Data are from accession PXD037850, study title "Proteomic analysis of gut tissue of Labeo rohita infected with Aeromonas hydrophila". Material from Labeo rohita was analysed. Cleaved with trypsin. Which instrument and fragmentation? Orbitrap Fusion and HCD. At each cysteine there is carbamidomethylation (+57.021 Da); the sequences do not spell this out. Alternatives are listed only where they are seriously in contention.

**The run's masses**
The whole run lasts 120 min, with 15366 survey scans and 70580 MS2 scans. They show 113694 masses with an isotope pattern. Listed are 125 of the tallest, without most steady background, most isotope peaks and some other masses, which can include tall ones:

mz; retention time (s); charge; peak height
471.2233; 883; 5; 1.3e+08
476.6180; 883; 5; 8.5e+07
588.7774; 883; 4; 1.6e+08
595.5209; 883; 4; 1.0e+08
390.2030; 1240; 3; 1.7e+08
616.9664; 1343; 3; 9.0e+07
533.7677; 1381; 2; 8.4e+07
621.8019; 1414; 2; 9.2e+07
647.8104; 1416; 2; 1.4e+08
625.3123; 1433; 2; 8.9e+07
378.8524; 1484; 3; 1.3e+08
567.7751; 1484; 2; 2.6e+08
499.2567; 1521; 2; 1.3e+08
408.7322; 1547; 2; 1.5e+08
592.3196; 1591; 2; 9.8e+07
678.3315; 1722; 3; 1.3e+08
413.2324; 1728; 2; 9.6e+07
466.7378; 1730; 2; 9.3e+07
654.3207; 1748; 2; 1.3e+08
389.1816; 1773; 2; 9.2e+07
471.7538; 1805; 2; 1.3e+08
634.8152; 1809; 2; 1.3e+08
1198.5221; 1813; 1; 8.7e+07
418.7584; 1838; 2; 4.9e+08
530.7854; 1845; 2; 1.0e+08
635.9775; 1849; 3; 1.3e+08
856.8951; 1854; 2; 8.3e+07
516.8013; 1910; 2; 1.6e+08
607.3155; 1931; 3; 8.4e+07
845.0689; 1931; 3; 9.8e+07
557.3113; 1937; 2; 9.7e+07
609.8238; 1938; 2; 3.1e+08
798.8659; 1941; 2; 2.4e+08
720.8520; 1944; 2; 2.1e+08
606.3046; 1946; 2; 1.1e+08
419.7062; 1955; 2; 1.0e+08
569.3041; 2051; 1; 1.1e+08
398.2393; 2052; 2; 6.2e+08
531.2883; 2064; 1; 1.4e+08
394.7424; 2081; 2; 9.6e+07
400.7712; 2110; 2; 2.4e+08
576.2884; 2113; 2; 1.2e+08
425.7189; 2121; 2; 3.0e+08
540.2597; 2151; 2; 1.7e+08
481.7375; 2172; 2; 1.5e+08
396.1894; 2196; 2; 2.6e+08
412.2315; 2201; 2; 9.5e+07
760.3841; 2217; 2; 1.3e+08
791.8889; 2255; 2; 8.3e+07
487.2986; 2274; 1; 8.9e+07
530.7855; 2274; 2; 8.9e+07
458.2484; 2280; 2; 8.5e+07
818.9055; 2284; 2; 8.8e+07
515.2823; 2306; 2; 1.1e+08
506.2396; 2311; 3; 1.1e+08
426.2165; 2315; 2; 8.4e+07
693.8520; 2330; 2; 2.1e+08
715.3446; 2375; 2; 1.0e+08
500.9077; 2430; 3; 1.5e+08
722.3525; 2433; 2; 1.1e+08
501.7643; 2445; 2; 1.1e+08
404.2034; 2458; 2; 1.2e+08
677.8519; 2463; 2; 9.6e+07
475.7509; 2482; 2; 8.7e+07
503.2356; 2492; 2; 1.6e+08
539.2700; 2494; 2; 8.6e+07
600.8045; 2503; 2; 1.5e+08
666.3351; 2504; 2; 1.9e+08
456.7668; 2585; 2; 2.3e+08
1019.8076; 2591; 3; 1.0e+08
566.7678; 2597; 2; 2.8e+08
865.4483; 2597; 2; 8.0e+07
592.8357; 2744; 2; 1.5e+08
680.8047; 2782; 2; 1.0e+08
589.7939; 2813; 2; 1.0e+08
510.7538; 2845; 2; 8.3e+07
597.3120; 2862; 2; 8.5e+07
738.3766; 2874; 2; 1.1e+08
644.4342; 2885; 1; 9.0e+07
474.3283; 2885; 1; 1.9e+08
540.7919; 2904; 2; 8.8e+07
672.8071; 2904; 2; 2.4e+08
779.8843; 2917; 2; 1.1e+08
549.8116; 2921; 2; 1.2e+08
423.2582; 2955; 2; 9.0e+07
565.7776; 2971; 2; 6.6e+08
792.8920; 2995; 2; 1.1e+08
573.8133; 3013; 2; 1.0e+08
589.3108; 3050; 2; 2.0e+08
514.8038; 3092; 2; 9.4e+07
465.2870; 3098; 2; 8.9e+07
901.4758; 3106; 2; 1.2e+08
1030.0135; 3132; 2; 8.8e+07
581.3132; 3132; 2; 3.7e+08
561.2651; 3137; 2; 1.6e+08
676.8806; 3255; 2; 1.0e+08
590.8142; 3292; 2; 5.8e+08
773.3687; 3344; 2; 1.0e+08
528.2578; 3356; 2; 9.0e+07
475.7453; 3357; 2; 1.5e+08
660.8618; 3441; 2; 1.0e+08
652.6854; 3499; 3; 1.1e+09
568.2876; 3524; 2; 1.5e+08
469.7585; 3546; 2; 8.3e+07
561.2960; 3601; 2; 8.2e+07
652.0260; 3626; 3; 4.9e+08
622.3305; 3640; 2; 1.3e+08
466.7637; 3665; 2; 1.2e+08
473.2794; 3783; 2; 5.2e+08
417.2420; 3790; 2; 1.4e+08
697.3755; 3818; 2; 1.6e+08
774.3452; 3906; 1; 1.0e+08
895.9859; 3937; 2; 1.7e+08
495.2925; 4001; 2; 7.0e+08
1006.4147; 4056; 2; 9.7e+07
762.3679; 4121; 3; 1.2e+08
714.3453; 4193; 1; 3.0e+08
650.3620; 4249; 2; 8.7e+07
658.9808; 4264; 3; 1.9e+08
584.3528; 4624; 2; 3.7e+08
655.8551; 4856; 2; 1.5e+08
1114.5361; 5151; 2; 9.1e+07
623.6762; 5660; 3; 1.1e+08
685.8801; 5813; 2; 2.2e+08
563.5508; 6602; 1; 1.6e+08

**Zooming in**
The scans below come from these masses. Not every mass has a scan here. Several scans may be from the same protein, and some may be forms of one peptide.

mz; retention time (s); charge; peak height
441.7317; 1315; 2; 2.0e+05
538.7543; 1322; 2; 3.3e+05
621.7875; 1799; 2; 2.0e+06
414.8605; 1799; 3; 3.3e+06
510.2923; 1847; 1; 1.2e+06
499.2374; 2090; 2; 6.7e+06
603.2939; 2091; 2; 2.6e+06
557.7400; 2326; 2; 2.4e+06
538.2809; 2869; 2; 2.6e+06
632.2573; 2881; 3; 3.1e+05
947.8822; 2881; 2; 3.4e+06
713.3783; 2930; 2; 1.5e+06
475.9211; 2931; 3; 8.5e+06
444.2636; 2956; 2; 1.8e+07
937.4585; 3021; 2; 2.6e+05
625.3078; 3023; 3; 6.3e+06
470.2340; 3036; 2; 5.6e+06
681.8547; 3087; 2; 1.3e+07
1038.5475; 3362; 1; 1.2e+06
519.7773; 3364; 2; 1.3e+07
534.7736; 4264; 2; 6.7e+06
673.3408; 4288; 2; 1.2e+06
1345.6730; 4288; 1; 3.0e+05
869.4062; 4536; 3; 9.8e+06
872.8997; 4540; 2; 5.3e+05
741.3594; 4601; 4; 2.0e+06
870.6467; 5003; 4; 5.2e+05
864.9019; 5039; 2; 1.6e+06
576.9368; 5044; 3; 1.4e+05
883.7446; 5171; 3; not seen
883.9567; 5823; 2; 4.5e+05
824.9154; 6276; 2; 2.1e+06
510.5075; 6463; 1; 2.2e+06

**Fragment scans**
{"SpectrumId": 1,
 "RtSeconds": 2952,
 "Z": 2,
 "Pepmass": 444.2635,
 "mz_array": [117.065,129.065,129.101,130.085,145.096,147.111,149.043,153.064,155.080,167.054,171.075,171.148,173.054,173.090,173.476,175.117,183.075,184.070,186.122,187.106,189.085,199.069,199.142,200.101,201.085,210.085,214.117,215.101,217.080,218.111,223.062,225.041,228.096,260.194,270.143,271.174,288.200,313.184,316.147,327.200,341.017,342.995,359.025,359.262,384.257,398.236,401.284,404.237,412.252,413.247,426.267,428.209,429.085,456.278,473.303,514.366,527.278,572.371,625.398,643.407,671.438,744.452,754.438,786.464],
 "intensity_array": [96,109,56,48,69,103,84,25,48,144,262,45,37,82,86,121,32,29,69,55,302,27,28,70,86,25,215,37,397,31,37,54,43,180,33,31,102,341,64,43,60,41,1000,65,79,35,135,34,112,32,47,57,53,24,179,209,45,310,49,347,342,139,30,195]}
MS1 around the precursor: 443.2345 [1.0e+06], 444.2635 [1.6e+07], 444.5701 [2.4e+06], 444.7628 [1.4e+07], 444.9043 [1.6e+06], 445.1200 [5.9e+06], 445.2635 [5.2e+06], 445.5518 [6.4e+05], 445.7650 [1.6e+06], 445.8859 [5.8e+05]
Labelled peaks: 147.11 y(1); 260.19 y(2); 359.26 y(3); 473.30 y(4); 572.37 y(5); 671.44 y(6); 786.46 y(7); 217.08 b(2); 316.15 b(3); 129.10 y(1)-H2O; 130.09 y(1)-NH3; 456.28 y(4)-NH3; 199.07 b(2)-H2O; 189.09 a(2); 313.18 internal VVN; 327.20 internal NVL; 412.25 internal VVNV; 426.27 internal VNVL; 428.21 internal DVVN
Proposed sequence: TDVVNVLK (confidence 99%)

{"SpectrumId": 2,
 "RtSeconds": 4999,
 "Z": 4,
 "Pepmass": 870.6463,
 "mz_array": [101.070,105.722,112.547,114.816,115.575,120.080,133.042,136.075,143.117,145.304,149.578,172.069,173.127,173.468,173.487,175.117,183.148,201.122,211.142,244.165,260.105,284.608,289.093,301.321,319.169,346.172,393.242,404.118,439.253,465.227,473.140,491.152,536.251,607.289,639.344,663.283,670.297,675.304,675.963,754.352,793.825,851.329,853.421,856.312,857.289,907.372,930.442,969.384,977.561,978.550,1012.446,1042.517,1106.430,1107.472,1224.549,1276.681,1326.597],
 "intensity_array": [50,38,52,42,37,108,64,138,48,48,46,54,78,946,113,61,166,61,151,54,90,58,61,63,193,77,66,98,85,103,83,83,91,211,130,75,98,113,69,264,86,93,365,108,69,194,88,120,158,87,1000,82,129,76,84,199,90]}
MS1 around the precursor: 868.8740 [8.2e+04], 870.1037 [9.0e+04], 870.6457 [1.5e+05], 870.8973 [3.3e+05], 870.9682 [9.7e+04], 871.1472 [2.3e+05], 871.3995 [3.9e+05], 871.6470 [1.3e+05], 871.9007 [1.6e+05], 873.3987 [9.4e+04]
Labelled peaks: 175.12 y(1); 319.17 y(3); 856.31 y(7); 969.38 y(8); 1106.43 y(9); 907.37 y(15)^2; 1012.45 y(17)^2; 675.30 y(17)^3; 536.25 b(6); 607.29 b(7); 754.35 b(8); 853.42 b(9); 663.28 b(13)-H2O^2; 173.13 internal SI-CO; 183.15 internal IP-CO; 201.12 internal SI; 211.14 internal IP; 260.11 internal VC; 289.09 internal CQ; 404.12 internal CQD; 439.25 internal PLID; 491.15 internal CQDS; 101.07 immonium Q; 120.08 immonium F; 133.04 immonium C(cam); 136.08 immonium Y
Proposed sequence: GGHGQVAFVCQDSIPLIDSQTYHLMCMDGSR (confidence 90%)

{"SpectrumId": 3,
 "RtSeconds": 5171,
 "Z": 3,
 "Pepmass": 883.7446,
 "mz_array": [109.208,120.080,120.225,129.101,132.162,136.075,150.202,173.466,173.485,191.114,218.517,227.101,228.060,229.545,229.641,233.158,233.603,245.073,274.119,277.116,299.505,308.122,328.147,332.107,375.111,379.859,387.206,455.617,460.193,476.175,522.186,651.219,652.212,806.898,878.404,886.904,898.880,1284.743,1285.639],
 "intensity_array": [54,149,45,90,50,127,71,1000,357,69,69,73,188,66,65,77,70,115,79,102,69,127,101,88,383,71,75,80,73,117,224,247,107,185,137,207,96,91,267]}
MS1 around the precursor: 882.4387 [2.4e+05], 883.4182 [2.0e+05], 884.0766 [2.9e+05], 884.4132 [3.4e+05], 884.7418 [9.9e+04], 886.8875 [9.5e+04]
Labelled peaks: 1285.64 y(12); 806.90 y(15)^2; 886.90 y(16)^2; 375.11 b(3); 522.19 b(4); 651.22 b(5); 129.10 y(1)-H2O; 878.40 y(16)-NH3^2; 228.06 b(2)-H2O; 328.15 internal PET; 120.08 immonium F
Proposed sequence: (+43.01)-SDEFELICPETPGQTVEHTAFAK (confidence 40%)

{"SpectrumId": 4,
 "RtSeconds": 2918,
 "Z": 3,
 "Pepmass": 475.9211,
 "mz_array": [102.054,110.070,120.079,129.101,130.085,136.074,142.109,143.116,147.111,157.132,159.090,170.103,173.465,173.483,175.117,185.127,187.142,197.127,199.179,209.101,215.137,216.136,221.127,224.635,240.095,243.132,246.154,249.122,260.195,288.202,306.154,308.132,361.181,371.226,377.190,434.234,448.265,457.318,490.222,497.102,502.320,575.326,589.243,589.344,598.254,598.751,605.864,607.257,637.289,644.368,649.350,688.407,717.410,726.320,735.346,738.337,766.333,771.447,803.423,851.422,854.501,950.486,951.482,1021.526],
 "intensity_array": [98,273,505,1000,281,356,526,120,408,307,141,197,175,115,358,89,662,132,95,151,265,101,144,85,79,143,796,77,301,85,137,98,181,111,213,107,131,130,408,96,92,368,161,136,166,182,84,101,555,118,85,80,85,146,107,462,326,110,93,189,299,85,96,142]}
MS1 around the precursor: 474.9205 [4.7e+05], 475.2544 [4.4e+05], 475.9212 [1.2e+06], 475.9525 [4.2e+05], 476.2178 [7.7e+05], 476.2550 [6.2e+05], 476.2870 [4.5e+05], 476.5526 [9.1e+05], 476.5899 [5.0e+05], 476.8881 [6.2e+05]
Labelled peaks: 175.12 y(1); 246.15 y(2); 361.18 y(3); 490.22 y(4); 637.29 y(5); 738.34 y(6); 851.42 y(7); 950.49 y(8); 1021.53 y(9); 197.13 b(2); 575.33 b(6); 688.41 b(7); 771.45 b(8)-H2O; 306.15 internal PAH; 377.19 internal PAHA; 589.34 internal PAHAVI; 102.05 immonium E; 110.07 immonium H; 120.08 immonium F; 951.48 y(8) iso1
Proposed sequence: VPAHAVITFEDAR (confidence 99%)

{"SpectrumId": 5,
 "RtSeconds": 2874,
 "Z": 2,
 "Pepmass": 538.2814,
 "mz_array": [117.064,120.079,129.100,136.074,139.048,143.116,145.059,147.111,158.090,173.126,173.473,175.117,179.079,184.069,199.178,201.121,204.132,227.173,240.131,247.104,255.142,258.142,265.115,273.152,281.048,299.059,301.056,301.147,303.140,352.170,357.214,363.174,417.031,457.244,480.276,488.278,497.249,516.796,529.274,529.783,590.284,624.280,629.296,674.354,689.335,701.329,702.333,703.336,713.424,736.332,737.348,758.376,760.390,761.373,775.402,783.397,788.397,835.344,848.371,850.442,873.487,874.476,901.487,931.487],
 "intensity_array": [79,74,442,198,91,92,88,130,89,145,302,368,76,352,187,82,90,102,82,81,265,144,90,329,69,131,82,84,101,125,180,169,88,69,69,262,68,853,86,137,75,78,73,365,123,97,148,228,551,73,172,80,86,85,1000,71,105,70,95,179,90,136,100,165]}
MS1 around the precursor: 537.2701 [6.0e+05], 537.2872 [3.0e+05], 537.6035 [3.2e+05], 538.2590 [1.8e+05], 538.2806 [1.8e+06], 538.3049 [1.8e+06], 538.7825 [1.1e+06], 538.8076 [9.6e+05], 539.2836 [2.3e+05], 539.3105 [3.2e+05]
Labelled peaks: 147.11 y(1); 488.28 y(4); 674.35 y(5); 775.40 y(6); 874.48 y(7); 931.49 y(8); 145.06 b(2); 301.15 b(4); 129.10 y(1)-H2O; 357.21 y(3)-NH3; 758.38 y(6)-NH3; 457.24 y(8)-H2O^2; 184.07 b(3)-H2O; 117.06 a(2); 273.15 a(4); 529.27 parent-H2O^2; 240.13 internal GVT-H2O; 258.14 internal GVT
Proposed sequence: GSGVTWNNLK (confidence 99%)

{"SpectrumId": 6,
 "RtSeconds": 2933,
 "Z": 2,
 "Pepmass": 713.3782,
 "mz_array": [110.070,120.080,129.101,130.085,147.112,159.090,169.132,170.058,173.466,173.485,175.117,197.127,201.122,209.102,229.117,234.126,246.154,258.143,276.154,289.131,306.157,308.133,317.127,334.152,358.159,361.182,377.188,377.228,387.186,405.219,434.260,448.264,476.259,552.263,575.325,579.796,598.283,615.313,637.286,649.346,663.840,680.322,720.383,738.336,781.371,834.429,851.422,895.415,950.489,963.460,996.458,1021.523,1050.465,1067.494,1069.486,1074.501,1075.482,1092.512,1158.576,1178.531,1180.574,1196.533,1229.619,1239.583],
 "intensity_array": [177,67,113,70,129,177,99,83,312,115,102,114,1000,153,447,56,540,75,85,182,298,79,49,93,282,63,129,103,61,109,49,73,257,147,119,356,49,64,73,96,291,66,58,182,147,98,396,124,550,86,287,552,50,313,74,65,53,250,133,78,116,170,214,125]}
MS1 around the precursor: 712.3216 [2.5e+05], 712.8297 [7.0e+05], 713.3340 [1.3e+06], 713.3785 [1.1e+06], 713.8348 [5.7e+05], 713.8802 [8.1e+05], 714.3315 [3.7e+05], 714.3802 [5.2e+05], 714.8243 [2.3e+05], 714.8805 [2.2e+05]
Same neutral mass as scan 4, at another charge and at about the same time. Shared peaks include that scan's y(1), y(2), y(3), y(5), y(6), y(7), y(8) and y(9).
Labelled peaks: 175.12 y(1); 246.15 y(2); 361.18 y(3); 637.29 y(5); 738.34 y(6); 851.42 y(7); 950.49 y(8); 1021.52 y(9); 1158.58 y(10); 579.80 y(10)^2; 1229.62 y(11); 615.31 y(11)^2; 663.84 y(12)^2; 197.13 b(2); 405.22 b(4); 476.26 b(5); 575.33 b(6); 169.13 a(2); 377.23 a(4); 448.26 a(5); 209.10 internal AH; 306.16 internal PAH; 377.19 internal PAHA; 110.07 immonium H; 120.08 immonium F
Proposed sequence: VPAHAVITFEDAR (confidence 99%)
Likely interfering peptide: DLEATNTQFEEK (2+), giving 147.11 y(1); 229.12 b(2); 276.15 y(2); 358.16 b(3); 552.26 y(4); 680.32 y(5); 781.37 y(6); 895.42 y(7); 996.46 y(8); 1067.49 y(9); 1196.53 y(10)

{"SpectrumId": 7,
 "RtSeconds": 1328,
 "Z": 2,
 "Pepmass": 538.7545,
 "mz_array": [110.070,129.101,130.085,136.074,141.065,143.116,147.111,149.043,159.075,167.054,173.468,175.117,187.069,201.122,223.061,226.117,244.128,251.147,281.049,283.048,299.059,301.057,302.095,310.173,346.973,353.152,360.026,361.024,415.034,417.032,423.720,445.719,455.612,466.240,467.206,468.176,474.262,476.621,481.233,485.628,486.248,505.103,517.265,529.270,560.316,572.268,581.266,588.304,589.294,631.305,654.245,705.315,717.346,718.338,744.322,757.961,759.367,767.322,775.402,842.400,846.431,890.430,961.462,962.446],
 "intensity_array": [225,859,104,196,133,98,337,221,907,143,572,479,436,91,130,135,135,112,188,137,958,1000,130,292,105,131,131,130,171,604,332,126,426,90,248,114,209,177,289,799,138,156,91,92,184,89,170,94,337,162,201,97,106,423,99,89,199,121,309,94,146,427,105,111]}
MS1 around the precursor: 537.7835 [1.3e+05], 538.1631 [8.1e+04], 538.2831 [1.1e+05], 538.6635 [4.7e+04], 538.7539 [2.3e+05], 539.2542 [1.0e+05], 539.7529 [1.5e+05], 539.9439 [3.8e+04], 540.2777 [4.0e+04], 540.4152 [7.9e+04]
Labelled peaks: 147.11 y(1); 310.17 y(2); 560.32 y(4); 775.40 y(6); 890.43 y(7); 445.72 y(7)^2; 961.46 y(8); 481.23 y(8)^2; 187.07 b(2); 302.10 b(3); 654.25 b(6); 767.32 b(7); 129.10 y(1)-H2O; 130.09 y(1)-NH3; 159.08 a(2); 353.15 internal SQH; 466.24 internal SQHI; 468.18 internal DSQH; 110.07 immonium H; 136.07 immonium Y
Proposed sequence: DADSQHIYK (confidence 99%)
Likely interfering peptide: LDKENAIDR (2+), giving 175.12 y(1); 474.26 y(4); 486.25 b(4); 588.30 y(5); 717.35 y(6)

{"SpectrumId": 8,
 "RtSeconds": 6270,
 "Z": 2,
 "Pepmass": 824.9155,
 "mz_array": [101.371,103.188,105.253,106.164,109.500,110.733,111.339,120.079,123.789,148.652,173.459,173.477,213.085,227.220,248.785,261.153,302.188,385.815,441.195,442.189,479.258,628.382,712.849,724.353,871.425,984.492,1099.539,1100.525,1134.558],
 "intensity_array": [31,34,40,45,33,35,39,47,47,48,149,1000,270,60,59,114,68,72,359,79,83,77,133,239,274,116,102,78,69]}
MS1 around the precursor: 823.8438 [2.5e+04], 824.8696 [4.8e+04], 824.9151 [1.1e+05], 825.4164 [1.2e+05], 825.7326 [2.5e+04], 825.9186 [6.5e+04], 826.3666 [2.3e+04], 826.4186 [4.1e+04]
Labelled peaks: 261.15 y(3); 479.26 y(5); 724.35 y(8); 871.43 y(9); 712.85 y(14)^2; 441.20 internal PDLD; 120.08 immonium F
Proposed sequence: (-17.03)-QIPDLDLFSSAAFGGK (confidence 90%)

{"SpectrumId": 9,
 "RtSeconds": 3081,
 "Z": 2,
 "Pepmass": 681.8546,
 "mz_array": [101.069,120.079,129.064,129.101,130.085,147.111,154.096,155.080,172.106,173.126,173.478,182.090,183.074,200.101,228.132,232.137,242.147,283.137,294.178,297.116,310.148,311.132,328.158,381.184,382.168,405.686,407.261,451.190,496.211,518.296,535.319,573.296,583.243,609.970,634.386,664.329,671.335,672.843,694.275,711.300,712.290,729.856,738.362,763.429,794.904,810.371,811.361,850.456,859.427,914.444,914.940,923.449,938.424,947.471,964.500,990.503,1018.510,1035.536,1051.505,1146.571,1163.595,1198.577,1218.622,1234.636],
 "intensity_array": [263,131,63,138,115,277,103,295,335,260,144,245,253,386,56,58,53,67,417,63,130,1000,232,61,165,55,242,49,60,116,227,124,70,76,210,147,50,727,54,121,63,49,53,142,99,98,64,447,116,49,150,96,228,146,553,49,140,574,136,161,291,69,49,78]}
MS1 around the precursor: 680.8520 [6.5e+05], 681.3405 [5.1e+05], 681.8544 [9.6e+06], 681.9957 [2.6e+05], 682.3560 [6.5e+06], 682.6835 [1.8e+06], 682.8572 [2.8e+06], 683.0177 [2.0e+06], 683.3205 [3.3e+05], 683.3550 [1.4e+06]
Labelled peaks: 147.11 y(1); 294.18 y(2); 407.26 y(3); 535.32 y(4); 634.39 y(5); 763.43 y(6); 850.46 y(7); 964.50 y(8); 1035.54 y(9); 1163.60 y(10); 1234.64 y(11); 200.10 b(2); 328.16 b(3); 129.10 y(1)-H2O; 130.09 y(1)-NH3; 518.30 y(4)-NH3; 947.47 y(8)-NH3; 1018.51 y(9)-NH3; 1146.57 y(10)-NH3; 573.30 y(10)-H2O^2; 182.09 b(2)-H2O; 183.07 b(2)-NH3; 310.15 b(3)-H2O; 311.13 b(3)-NH3; 381.18 b(4)-H2O; 382.17 b(4)-NH3; 496.21 b(5)-NH3; 583.24 b(6)-NH3; 711.30 b(7)-H2O; 810.37 b(8)-H2O; 938.42 b(9)-H2O; 1051.51 b(10)-H2O; 1198.58 b(11)-H2O; 101.07 a(1); 172.11 a(2); 672.84 parent-H2O^2; 228.13 internal VQ; 242.15 internal QL; 120.08 immonium F
Proposed sequence: QAQANSEVQLFK (confidence 99%)

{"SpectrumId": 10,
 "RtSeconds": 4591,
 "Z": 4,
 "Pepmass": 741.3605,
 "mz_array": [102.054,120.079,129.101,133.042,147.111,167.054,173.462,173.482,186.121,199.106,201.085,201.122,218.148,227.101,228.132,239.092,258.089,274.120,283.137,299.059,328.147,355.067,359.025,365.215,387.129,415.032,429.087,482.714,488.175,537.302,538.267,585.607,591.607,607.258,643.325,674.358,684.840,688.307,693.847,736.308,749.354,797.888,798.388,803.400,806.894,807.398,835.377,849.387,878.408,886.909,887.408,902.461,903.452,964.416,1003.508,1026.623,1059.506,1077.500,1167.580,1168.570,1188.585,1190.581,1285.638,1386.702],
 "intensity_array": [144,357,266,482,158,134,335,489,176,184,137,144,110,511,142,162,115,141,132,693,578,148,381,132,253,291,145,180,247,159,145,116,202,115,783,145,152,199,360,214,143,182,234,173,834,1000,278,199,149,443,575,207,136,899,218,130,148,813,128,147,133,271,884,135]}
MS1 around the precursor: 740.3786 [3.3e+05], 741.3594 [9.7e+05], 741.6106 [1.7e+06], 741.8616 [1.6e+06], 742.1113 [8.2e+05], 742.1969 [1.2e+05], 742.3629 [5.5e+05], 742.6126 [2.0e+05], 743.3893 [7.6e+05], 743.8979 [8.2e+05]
Labelled peaks: 147.11 y(1); 218.15 y(2); 365.22 y(3); 537.30 y(5); 674.36 y(6); 803.40 y(7); 902.46 y(8); 1003.51 y(9); 1188.59 y(11); 1285.64 y(12); 643.33 y(12)^2; 1386.70 y(13); 693.85 y(13)^2; 806.89 y(15)^2; 538.27 y(15)^3; 886.91 y(16)^2; 591.61 y(16)^3; 688.31 b(6); 835.38 b(7); 964.42 b(8); 482.71 b(8)^2; 1077.50 b(9); 1190.58 b(10); 129.10 y(1)-H2O; 684.84 y(13)-H2O^2; 749.35 y(14)-H2O^2; 797.89 y(15)-H2O^2; 798.39 y(15)-NH3^2; 201.12 a(2); 199.11 internal TP; 227.10 internal PE; 258.09 internal CP; 274.12 internal IC; 283.14 internal PGQ; 328.15 internal PET; 387.13 internal CPE; 488.18 internal CPET; 102.05 immonium E; 120.08 immonium F; 133.04 immonium C(cam); 807.40 y(15)^2 iso1; 887.41 y(16)^2 iso1
Proposed sequence: DLKSDEFELICPETPGQTVEHTAFAK (confidence 99%)

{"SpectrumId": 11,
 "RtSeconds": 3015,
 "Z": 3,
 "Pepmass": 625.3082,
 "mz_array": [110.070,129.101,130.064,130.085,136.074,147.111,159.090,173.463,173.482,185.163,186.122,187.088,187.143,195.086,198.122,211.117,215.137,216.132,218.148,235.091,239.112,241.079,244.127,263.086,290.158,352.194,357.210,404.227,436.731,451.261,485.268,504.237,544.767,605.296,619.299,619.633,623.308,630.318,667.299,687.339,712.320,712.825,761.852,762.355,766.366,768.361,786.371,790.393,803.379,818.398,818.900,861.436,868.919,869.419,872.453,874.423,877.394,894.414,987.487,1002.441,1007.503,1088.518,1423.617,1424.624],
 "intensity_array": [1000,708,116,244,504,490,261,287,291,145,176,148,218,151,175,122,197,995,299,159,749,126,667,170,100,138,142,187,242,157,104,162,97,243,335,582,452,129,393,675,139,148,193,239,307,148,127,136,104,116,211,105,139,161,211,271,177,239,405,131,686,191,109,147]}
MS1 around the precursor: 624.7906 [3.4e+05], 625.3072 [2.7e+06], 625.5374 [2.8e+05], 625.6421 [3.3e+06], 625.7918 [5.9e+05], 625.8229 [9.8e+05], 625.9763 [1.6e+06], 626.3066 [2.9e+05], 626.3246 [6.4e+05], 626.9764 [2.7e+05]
Labelled peaks: 147.11 y(1); 218.15 y(2); 404.23 y(3); 630.32 y(5); 687.34 y(6); 872.45 y(8); 436.73 y(8)^2; 987.49 y(9); 1088.52 y(10); 544.77 y(10)^2; 712.32 y(13)^2; 761.85 y(14)^2; 818.40 y(15)^2; 868.92 y(16)^2; 239.11 b(2); 352.19 b(3); 451.26 b(4); 623.31 b(6); 786.37 b(7); 1002.44 b(9); 129.10 y(1)-H2O; 130.09 y(1)-NH3; 605.30 b(6)-H2O; 768.36 b(7)-H2O; 211.12 a(2); 619.30 parent-H2O^3; 186.12 internal GK; 187.14 internal TI-CO; 215.14 internal TI; 110.07 immonium H; 136.07 immonium Y; 159.09 immonium W; 619.63 parent-H2O^3 iso1; 712.83 y(13)^2 iso1; 762.36 y(14)^2 iso1; 818.90 y(15)^2 iso1; 869.42 y(16)^2 iso1
Proposed sequence: HTIVGDYTDGKGPEWAK (confidence 99%)

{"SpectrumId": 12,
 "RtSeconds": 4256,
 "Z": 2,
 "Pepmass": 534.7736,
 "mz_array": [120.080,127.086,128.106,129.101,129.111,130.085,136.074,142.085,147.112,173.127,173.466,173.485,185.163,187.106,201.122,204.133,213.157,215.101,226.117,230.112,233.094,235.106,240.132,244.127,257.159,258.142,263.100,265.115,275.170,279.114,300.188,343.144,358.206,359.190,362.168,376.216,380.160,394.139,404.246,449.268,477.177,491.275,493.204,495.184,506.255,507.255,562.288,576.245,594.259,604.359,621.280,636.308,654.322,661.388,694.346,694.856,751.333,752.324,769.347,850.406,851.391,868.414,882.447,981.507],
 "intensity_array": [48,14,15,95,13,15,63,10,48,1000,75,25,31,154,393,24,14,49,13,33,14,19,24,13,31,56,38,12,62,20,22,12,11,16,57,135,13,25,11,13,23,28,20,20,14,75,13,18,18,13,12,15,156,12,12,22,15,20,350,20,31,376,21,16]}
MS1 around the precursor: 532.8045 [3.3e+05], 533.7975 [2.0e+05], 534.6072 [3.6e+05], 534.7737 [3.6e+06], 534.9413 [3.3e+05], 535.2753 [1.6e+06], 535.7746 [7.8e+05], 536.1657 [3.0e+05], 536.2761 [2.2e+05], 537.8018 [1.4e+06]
Labelled peaks: 147.11 y(1); 275.17 y(2); 376.22 y(3); 507.26 y(4); 654.32 y(5); 769.35 y(6); 868.41 y(7); 981.51 y(8); 201.12 b(2); 300.19 b(3); 562.29 b(5); 129.10 y(1)-H2O; 130.09 y(1)-NH3; 257.16 y(2)-H2O; 258.14 y(2)-NH3; 358.21 y(3)-H2O; 359.19 y(3)-NH3; 636.31 y(5)-H2O; 751.33 y(6)-H2O; 752.32 y(6)-NH3; 850.41 y(7)-H2O; 851.39 y(7)-NH3; 173.13 a(2); 185.16 internal LV-CO; 187.11 internal VD-CO; 213.16 internal LV; 215.10 internal VD; 230.11 internal TQ; 233.09 internal MT; 235.11 internal DF-CO; 263.10 internal DF; 279.11 internal FM; 362.17 internal VDF; 380.16 internal FMT; 394.14 internal DFM; 493.20 internal VDFM; 495.18 internal DFMT; 120.08 immonium F
Proposed sequence: SLVDFMTQK (confidence 99%)

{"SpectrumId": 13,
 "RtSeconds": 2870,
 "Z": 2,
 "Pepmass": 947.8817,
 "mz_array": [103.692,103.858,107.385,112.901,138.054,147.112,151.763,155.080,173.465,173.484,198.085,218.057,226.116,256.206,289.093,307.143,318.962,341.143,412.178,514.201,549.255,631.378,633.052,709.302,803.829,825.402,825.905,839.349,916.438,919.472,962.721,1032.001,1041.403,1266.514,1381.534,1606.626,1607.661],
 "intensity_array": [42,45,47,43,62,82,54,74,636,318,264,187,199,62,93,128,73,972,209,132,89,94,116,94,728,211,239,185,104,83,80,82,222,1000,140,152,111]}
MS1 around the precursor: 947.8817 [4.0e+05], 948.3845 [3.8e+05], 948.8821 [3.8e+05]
Labelled peaks: 147.11 y(1); 307.14 y(2); 549.26 y(4); 709.30 y(5); 1041.40 y(8); 1266.51 y(10); 1381.53 y(11); 1606.63 y(14); 803.83 y(14)^2; 839.35 y(15)^2; 218.06 b(2); 289.09 b(3); 514.20 b(6); 155.08 internal PG; 226.12 internal PQ; 341.14 internal DPQ; 412.18 internal ADPQ
Proposed sequence: GCAPGADPQSNMCELCK (confidence 99%)

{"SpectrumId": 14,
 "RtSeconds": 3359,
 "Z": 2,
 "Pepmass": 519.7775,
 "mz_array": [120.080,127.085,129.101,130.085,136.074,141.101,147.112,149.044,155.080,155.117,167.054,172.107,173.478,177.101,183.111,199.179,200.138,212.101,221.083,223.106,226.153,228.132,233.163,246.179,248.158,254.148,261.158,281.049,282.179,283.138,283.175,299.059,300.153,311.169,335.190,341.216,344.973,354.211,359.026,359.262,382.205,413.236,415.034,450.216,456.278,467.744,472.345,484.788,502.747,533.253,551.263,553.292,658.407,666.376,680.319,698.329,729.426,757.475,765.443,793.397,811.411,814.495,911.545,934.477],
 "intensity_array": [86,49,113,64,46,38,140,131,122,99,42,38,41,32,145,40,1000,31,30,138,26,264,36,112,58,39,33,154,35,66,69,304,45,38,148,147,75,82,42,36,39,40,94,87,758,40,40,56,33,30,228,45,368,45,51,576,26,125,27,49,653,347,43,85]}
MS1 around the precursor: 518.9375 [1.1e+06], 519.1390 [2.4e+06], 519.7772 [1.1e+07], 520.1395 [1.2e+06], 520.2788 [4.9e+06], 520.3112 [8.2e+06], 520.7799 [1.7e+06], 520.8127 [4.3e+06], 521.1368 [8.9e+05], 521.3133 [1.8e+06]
Labelled peaks: 147.11 y(1); 248.16 y(2); 335.19 y(3); 450.22 y(4); 551.26 y(5); 698.33 y(6); 811.41 y(7); 228.13 b(2); 341.22 b(3); 129.10 y(1)-H2O; 130.09 y(1)-NH3; 533.25 y(5)-H2O; 680.32 y(6)-H2O; 793.40 y(7)-H2O; 200.14 a(2); 233.16 internal LF-CO; 261.16 internal LF; 120.08 immonium F
Proposed sequence: NLLFTDSTK (confidence 99%)
Likely interfering peptide: AGPGVGELIVK (2+), giving 246.18 y(2); 283.14 b(4); 359.26 y(3); 382.21 b(5); 472.35 y(4); 658.41 y(6); 757.48 y(7); 814.50 y(8); 911.55 y(9)

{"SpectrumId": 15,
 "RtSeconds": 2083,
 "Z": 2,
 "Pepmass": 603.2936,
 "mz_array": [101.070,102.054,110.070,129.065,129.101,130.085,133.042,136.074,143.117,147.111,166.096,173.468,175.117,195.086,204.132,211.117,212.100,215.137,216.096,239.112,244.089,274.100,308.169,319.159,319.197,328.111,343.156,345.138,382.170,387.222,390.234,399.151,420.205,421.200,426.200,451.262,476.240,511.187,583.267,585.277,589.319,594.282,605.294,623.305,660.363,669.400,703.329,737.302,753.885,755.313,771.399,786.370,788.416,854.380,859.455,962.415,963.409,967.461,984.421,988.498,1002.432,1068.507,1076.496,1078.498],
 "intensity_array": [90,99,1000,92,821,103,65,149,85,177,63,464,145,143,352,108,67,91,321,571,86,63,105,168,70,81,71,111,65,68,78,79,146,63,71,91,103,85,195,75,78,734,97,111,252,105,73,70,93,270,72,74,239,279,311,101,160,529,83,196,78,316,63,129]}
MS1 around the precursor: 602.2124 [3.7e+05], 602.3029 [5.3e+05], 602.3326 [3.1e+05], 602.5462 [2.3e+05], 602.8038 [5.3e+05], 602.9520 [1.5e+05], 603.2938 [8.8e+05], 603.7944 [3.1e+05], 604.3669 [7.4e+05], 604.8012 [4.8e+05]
Compared with scan 11, the neutral mass is about 668.33 Da lighter. The peaks in common include scan 11's b(2), b(4), b(6), b(7) and y(1). Shifted by that mass: scan 11's y(9) to 319.16 (y(3) here).
Labelled peaks: 147.11 y(1); 204.13 y(2); 319.16 y(3); 420.21 y(4); 583.27 y(5); 755.31 y(7); 854.38 y(8); 967.46 y(9); 1068.51 y(10); 239.11 b(2); 451.26 b(4); 623.31 b(6); 786.37 b(7); 129.10 y(1)-H2O; 130.09 y(1)-NH3; 737.30 y(7)-H2O; 605.29 b(6)-H2O; 211.12 a(2); 594.28 parent-H2O^2; 215.14 internal TI; 274.10 internal TDG; 110.07 immonium H; 136.07 immonium Y
Proposed sequence: HTIVGDYTDGK (confidence 99%)

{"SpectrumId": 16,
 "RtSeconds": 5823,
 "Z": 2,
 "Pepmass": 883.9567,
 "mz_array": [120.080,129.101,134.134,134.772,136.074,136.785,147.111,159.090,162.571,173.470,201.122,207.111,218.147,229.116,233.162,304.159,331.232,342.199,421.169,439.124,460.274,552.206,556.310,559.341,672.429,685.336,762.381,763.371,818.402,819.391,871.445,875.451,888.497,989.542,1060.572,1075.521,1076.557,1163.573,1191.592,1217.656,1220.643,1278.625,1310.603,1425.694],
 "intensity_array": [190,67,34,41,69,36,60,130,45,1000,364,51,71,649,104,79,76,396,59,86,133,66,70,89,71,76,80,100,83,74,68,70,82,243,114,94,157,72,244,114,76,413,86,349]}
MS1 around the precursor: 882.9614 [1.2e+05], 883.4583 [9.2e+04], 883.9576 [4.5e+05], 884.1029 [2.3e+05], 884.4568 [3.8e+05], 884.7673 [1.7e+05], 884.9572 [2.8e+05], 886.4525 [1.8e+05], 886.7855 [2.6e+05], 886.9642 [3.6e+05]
Labelled peaks: 147.11 y(1); 218.15 y(2); 331.23 y(3); 460.27 y(4); 559.34 y(5); 672.43 y(6); 888.50 y(8); 989.54 y(9); 1076.56 y(10); 1191.59 y(11); 1278.63 y(12); 1425.69 y(13); 229.12 b(2); 342.20 b(3); 129.10 y(1)-H2O; 201.12 a(2); 875.45 parent-NH3^2; 120.08 immonium F
Proposed sequence: DLIFSDSTSELVELAK (confidence 99%)

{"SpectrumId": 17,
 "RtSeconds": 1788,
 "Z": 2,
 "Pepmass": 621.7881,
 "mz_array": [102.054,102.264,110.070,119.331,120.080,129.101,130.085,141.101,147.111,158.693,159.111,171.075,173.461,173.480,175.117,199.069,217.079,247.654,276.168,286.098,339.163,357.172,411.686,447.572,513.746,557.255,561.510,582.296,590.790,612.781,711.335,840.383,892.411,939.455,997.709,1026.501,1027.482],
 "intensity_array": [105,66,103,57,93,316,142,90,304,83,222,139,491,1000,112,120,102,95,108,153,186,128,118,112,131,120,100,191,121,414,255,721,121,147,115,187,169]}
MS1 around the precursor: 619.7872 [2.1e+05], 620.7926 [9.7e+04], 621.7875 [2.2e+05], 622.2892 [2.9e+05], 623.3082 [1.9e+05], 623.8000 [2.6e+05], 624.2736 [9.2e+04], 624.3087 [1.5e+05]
Labelled peaks: 147.11 y(1); 582.30 y(4); 711.34 y(5); 840.38 y(6); 939.46 y(7); 1026.50 y(8); 513.75 y(8)^2; 557.26 y(9)^2; 217.08 b(2); 129.10 y(1)-H2O; 130.09 y(1)-NH3; 411.69 y(6)-H2O^2; 199.07 b(2)-H2O; 286.10 b(3)-H2O; 102.05 a(1); 612.78 parent-H2O^2; 276.17 internal FK; 120.08 immonium F
Proposed sequence: ESSVEECFKK (confidence 99%)

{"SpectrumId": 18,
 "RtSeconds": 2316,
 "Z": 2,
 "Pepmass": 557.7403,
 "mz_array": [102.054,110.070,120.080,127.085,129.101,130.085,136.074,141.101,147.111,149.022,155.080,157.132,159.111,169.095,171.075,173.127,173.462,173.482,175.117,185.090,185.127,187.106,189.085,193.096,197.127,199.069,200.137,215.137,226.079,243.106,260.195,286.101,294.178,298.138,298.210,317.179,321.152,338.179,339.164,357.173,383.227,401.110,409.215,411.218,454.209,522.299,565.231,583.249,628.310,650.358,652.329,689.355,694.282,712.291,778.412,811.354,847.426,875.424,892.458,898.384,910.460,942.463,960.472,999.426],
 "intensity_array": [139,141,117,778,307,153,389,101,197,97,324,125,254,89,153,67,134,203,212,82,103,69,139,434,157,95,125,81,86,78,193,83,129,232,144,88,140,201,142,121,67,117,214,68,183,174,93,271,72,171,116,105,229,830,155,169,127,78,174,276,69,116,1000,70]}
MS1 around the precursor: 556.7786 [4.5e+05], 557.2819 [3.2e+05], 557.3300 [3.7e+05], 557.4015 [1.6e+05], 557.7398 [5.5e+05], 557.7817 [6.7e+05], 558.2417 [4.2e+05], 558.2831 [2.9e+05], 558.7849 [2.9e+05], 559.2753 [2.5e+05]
Against scan 17, this peptide measures about 128.10 Da lighter. The peaks in common include scan 17's y(1). Shifted by that mass: that scan's y(4) to 454.21 (y(3) here), y(5) to 583.25 (y(4) here), y(6) to 712.29 (y(5) here), y(7) to 811.35 (y(6) here), y(8) to 898.38 (y(7) here).
Labelled peaks: 147.11 y(1); 294.18 y(2); 454.21 y(3); 583.25 y(4); 712.29 y(5); 811.35 y(6); 898.38 y(7); 129.10 y(1)-H2O; 130.09 y(1)-NH3; 565.23 y(4)-H2O; 694.28 y(5)-H2O; 199.07 b(2)-H2O; 286.10 b(3)-H2O; 102.05 a(1); 189.09 a(2); 120.08 immonium F
Proposed sequence: ESSVEECFK (confidence 99%)
Likely interfering peptide: GYNQQLAYR (2+), giving 175.12 y(1); 338.18 y(2); 409.22 y(3); 522.30 y(4); 650.36 y(5); 778.41 y(6); 892.46 y(7)

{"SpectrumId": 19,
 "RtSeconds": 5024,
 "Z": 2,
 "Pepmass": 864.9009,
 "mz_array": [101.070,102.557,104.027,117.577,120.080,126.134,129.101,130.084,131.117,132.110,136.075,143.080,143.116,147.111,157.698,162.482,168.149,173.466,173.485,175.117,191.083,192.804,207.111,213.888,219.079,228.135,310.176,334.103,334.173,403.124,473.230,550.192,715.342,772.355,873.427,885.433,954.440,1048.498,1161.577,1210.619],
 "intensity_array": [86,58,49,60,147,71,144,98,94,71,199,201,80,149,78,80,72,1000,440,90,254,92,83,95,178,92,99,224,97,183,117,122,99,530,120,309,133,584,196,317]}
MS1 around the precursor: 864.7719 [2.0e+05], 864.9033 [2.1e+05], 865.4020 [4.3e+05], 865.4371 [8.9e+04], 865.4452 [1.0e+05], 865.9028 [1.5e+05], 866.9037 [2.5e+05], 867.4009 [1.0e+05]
Labelled peaks: 147.11 y(1); 310.18 y(2); 473.23 y(3); 715.34 y(5); 772.36 y(6); 885.43 y(7); 1048.50 y(8); 1161.58 y(9); 219.08 b(2); 334.10 b(3); 129.10 y(1)-H2O; 130.08 y(1)-NH3; 403.12 b(4)-H2O; 550.19 b(5)-H2O; 191.08 a(2); 334.17 internal YLG; 101.07 immonium Q; 120.08 immonium F; 136.08 immonium Y
Proposed sequence: SMDSFIYLGQNYYK (confidence 99%)

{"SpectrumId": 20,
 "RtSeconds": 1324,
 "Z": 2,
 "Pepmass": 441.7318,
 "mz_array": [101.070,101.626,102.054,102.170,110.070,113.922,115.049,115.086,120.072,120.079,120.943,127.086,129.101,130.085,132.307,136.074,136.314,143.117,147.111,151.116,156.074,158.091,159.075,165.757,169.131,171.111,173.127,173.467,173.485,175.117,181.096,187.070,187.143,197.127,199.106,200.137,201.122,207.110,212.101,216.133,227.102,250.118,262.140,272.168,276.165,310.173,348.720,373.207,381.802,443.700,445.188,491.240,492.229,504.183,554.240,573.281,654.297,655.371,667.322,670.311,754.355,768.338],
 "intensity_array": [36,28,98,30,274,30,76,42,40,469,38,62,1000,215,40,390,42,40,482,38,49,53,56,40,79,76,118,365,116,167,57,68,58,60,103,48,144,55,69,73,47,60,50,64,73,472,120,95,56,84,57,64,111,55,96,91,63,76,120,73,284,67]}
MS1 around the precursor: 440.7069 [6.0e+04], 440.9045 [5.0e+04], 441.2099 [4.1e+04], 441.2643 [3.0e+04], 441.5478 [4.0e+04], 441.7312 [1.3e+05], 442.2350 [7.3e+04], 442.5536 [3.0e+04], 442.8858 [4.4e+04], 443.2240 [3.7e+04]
Labelled peaks: 147.11 y(1); 310.17 y(2); 554.24 y(4); 667.32 y(5); 754.36 y(6); 216.13 b(2); 573.28 b(5); 129.10 y(1)-H2O; 130.09 y(1)-NH3; 199.11 b(2)-NH3; 445.19 internal SIED; 102.05 immonium E; 136.07 immonium Y
Proposed sequence: KSIEDYK (confidence 99%)

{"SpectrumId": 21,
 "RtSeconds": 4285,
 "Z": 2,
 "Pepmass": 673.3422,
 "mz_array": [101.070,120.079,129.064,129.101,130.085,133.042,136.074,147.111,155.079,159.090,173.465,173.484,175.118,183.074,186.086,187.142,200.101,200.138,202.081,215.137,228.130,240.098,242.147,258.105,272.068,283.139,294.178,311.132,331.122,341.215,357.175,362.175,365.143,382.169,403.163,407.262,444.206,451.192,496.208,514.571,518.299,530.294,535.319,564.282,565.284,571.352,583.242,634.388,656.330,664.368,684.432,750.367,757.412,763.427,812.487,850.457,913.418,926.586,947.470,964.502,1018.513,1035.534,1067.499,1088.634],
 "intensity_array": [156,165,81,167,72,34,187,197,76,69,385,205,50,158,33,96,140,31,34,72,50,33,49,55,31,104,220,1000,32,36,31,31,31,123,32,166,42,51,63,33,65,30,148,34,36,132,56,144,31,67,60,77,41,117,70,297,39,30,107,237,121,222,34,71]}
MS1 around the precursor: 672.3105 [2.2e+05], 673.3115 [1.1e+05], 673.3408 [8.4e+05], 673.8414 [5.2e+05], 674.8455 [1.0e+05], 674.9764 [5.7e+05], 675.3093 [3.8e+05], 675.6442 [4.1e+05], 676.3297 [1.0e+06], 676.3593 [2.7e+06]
Against scan 9, the neutral mass is about 17.02 Da lighter. The peaks in common include scan 9's y(2), y(3), y(4), y(5), y(6), y(7), y(8) and y(9). Shifted by that mass: that scan's b(2) to 183.07, b(3) to 311.13.
Labelled peaks: 147.11 y(1); 294.18 y(2); 407.26 y(3); 535.32 y(4); 634.39 y(5); 763.43 y(6); 850.46 y(7); 964.50 y(8); 1035.53 y(9); 183.07 b(2); 311.13 b(3); 382.17 b(4); 496.21 b(5); 583.24 b(6); 129.10 y(1)-H2O; 130.09 y(1)-NH3; 947.47 y(8)-NH3; 1018.51 y(9)-NH3; 365.14 b(4)-NH3; 155.08 a(2); 283.14 a(3); 186.09 internal AN; 200.10 internal AQ; 202.08 internal NS; 242.15 internal QL; 331.12 internal NSE; 341.22 internal VQL; 357.18 internal EVQ; 444.21 internal SEVQ; 101.07 immonium Q; 120.08 immonium F
Proposed sequence: (-17.03)-QAQANSEVQLFK (confidence 99%)

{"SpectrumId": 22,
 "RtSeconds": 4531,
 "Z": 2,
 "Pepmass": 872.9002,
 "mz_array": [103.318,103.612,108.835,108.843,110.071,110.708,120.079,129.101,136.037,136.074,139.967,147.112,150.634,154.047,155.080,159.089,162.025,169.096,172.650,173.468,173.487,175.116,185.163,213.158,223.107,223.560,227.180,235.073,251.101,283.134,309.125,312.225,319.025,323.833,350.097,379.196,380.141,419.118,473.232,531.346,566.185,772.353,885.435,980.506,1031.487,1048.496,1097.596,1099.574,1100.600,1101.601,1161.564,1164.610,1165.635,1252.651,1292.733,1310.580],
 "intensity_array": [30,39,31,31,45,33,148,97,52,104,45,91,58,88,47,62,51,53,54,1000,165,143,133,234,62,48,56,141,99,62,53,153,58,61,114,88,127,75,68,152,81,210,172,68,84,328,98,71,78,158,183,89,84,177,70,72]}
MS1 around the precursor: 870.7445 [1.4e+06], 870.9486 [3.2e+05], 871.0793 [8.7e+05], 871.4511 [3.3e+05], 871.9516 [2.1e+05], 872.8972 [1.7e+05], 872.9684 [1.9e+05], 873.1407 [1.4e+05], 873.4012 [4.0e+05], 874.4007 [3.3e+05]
Against scan 19, this peptide measures about 16.00 Da heavier. Recurring here: scan 19's y(1), y(3), y(6), y(7) and y(8). Moved by the same mass: that scan's b(2) to 235.07, b(3) to 350.10.
Labelled peaks: 147.11 y(1); 473.23 y(3); 772.35 y(6); 885.44 y(7); 1048.50 y(8); 235.07 b(2); 350.10 b(3); 129.10 y(1)-H2O; 419.12 b(4)-H2O; 566.19 b(5)-H2O; 120.08 immonium F; 136.07 immonium Y
Proposed sequence: SM(+15.99)DSFIYLGQNYYK (confidence 99%)

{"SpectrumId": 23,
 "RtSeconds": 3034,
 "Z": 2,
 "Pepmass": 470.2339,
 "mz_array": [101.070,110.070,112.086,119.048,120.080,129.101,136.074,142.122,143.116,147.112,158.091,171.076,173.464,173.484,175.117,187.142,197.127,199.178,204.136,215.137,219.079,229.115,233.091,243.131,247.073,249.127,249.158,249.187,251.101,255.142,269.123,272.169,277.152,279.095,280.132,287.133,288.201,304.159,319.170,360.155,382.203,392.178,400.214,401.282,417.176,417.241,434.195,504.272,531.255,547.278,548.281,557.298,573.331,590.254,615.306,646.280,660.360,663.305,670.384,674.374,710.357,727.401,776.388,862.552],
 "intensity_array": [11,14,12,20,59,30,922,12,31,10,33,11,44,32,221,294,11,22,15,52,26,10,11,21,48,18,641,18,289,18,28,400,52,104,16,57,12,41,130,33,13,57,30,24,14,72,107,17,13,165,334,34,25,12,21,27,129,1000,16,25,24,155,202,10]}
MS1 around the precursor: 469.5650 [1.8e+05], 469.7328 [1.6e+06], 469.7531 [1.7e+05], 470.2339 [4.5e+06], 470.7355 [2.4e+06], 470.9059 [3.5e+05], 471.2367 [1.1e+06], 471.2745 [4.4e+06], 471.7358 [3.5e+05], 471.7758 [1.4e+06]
Labelled peaks: 175.12 y(1); 304.16 y(2); 417.24 y(3); 548.28 y(4); 663.31 y(5); 776.39 y(6); 277.15 b(2); 392.18 b(3); 158.09 y(1)-NH3; 287.13 y(2)-NH3; 400.21 y(3)-NH3; 531.26 y(4)-NH3; 646.28 y(5)-NH3; 249.16 a(2); 215.14 internal IE-CO; 219.08 internal DM-CO; 229.12 internal ID; 243.13 internal IE; 247.07 internal DM; 360.16 internal IDM; 112.09 immonium R-NH3; 136.07 immonium Y
Proposed sequence: YIDMIER (confidence 99%)
Likely interfering peptide: DYLIDGSR (2+), giving 279.10 b(2); 319.17 y(3); 434.20 y(4); 547.28 y(5); 660.36 y(6)

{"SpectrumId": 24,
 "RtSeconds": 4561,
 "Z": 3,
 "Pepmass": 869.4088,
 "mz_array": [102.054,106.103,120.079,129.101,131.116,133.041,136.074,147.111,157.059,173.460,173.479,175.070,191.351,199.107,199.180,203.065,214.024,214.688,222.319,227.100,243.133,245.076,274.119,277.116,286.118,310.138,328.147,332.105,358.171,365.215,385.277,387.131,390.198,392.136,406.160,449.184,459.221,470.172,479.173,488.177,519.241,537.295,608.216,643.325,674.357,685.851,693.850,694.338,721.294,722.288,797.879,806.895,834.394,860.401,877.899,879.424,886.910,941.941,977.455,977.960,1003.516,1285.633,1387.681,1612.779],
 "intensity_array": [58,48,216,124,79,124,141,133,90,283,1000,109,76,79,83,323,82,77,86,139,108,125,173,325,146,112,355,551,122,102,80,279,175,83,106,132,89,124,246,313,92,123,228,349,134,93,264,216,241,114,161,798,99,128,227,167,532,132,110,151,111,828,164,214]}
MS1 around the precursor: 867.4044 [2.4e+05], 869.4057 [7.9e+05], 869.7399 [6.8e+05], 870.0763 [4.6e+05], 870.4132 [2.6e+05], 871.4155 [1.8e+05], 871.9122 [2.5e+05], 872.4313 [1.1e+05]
Compared with scan 10, this peptide measures about 356.21 Da lighter. Shared peaks include that scan's y(5), y(6), y(9), y(12), y(12)^2, y(13)^2, y(15)^2 and y(16)^2. Moved by the same mass: that scan's b(6) to 332.11 (b(3) here), b(7) to 479.17 (b(4) here), b(8) to 608.22 (b(5) here), b(9) to 721.29 (b(6) here).
Labelled peaks: 147.11 y(1); 365.22 y(3); 537.30 y(5); 674.36 y(6); 1003.52 y(9); 1285.63 y(12); 643.33 y(12)^2; 693.85 y(13)^2; 1612.78 y(15); 806.90 y(15)^2; 886.91 y(16)^2; 203.07 b(2); 332.11 b(3); 479.17 b(4); 608.22 b(5); 721.29 b(6); 129.10 y(1)-H2O; 877.90 y(16)-H2O^2; 175.07 a(2); 199.11 internal TP; 227.10 internal PE; 243.13 internal EL; 245.08 internal DE; 274.12 internal IC; 277.12 internal EF; 310.14 internal PET-H2O; 328.15 internal PET; 387.13 internal CPE; 390.20 internal FEL; 406.16 internal EFE; 488.18 internal CPET; 519.24 internal EFEL; 102.05 immonium E; 120.08 immonium F; 133.04 immonium C(cam)
Proposed sequence: SDEFELICPETPGQTVEHTAFAK (confidence 99%)

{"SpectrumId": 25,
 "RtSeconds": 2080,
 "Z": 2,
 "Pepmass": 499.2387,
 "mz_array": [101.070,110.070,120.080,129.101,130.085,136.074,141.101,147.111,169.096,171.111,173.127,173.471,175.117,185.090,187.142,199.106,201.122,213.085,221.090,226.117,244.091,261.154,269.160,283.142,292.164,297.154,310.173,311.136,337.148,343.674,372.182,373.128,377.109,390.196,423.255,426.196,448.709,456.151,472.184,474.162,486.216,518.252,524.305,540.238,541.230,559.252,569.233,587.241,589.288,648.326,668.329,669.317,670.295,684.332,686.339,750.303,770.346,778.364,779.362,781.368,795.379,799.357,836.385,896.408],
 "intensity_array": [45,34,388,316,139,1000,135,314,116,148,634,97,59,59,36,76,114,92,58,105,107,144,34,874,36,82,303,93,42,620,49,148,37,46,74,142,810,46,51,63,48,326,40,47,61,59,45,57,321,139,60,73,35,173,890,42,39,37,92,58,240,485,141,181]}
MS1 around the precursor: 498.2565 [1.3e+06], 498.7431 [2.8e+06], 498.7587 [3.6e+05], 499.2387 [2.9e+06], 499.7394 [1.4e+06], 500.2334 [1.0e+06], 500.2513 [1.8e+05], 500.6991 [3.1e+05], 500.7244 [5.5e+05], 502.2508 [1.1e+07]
Labelled peaks: 147.11 y(1); 310.17 y(2); 423.26 y(3); 524.31 y(4); 684.33 y(5); 799.36 y(6); 896.41 y(7); 448.71 y(7)^2; 199.11 b(2); 474.16 b(4); 129.10 y(1)-H2O; 130.09 y(1)-NH3; 292.16 y(2)-H2O; 456.15 b(4)-H2O; 171.11 a(2); 377.11 internal DCT; 587.24 internal PDCTL; 750.30 internal PDCTLY; 136.07 immonium Y
Proposed sequence: TPDCTLYK (confidence 99%)
Likely interfering peptide: YFPAGAENK (2+), giving 261.15 y(2); 311.14 b(2); 390.20 y(3); 518.25 y(5); 589.29 y(6); 686.34 y(7)

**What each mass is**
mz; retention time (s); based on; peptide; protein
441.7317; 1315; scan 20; KSIEDYK; Serotransferrin (A0ABQ8MX81)
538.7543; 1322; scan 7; DADSQHIYK; Serotransferrin (A0ABQ8MX81)
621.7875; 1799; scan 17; ESSVEECFKK; Serotransferrin (A0ABQ8MX81)
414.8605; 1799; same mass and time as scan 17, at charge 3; ESSVEECFKK; Serotransferrin (A0ABQ8MX81)
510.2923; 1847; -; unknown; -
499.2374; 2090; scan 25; TPDCTLYK; Serotransferrin (A0ABQ8MX81)
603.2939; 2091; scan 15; HTIVGDYTDGK; Serotransferrin (A0ABQ8MX81)
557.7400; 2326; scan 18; ESSVEECFK; Serotransferrin (A0ABQ8MX81)
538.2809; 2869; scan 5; GSGVTWNNLK; Serotransferrin (A0ABQ8MX81)
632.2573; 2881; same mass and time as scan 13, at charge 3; GCAPGADPQSNMCELCK; Serotransferrin (A0ABQ8MX81)
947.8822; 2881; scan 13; GCAPGADPQSNMCELCK; Serotransferrin (A0ABQ8MX81)
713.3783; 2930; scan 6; VPAHAVITFEDAR; Serotransferrin (A0ABQ8MX81)
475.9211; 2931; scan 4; VPAHAVITFEDAR; Serotransferrin (A0ABQ8MX81)
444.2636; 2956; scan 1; TDVVNVLK; Serotransferrin (A0ABQ8MX81)
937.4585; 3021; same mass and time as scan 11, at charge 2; HTIVGDYTDGKGPEWAK; Serotransferrin (A0ABQ8MX81)
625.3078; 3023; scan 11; HTIVGDYTDGKGPEWAK; Serotransferrin (A0ABQ8MX81)
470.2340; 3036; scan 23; YIDMIER; Serotransferrin (A0ABQ8MX81)
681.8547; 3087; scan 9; QAQANSEVQLFK; Serotransferrin (A0ABQ8MX81)
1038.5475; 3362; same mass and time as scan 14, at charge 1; NLLFTDSTK; Serotransferrin (A0ABQ8MX81)
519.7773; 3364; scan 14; NLLFTDSTK; Serotransferrin (A0ABQ8MX81)
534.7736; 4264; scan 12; SLVDFMTQK; Serotransferrin (A0ABQ8MX81)
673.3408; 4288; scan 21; (-17.03)-QAQANSEVQLFK; Serotransferrin (A0ABQ8MX81)
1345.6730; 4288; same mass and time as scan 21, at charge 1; (-17.03)-QAQANSEVQLFK; Serotransferrin (A0ABQ8MX81)
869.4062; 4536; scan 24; SDEFELICPETPGQTVEHTAFAK; Serotransferrin (A0ABQ8MX81)
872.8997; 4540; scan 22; SM(+15.99)DSFIYLGQNYYK; Serotransferrin (A0ABQ8MX81)
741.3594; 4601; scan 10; DLKSDEFELICPETPGQTVEHTAFAK; Serotransferrin (A0ABQ8MX81)
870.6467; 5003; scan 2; GGHGQVAFVCQDSIPLIDSQTYHLMCMDGSR; Serotransferrin (A0ABQ8MX81)
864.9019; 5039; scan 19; SMDSFIYLGQNYYK; Serotransferrin (A0ABQ8MX81)
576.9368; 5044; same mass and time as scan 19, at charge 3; SMDSFIYLGQNYYK; Serotransferrin (A0ABQ8MX81)
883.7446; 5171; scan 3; (+43.01)-SDEFELICPETPGQTVEHTAFAK (only a guess); Serotransferrin (A0ABQ8MX81), if the peptide is right
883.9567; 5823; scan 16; DLIFSDSTSELVELAK; Serotransferrin (A0ABQ8MX81)
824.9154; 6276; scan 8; (-17.03)-QIPDLDLFSSAAFGGK; Serotransferrin (A0ABQ8MX81)
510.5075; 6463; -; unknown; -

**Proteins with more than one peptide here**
- Scans 1, 2, 4, 5, 6, 7, 8, 9, 10, 11, 12, 13, 14, 15, 16, 17, 18, 19, 20, 21, 22, 23, 24 and 25: 21 peptides of Serotransferrin (H4Q32_003929, A0ABQ8MX81). These scans cover residues 147-184, 201-209, 213-258, 296-305, 321-330, 356-363, 368-384, 426-468, 474-506, 512-520 and 528-543 of its 616 residues. Scan 3 may belong here too.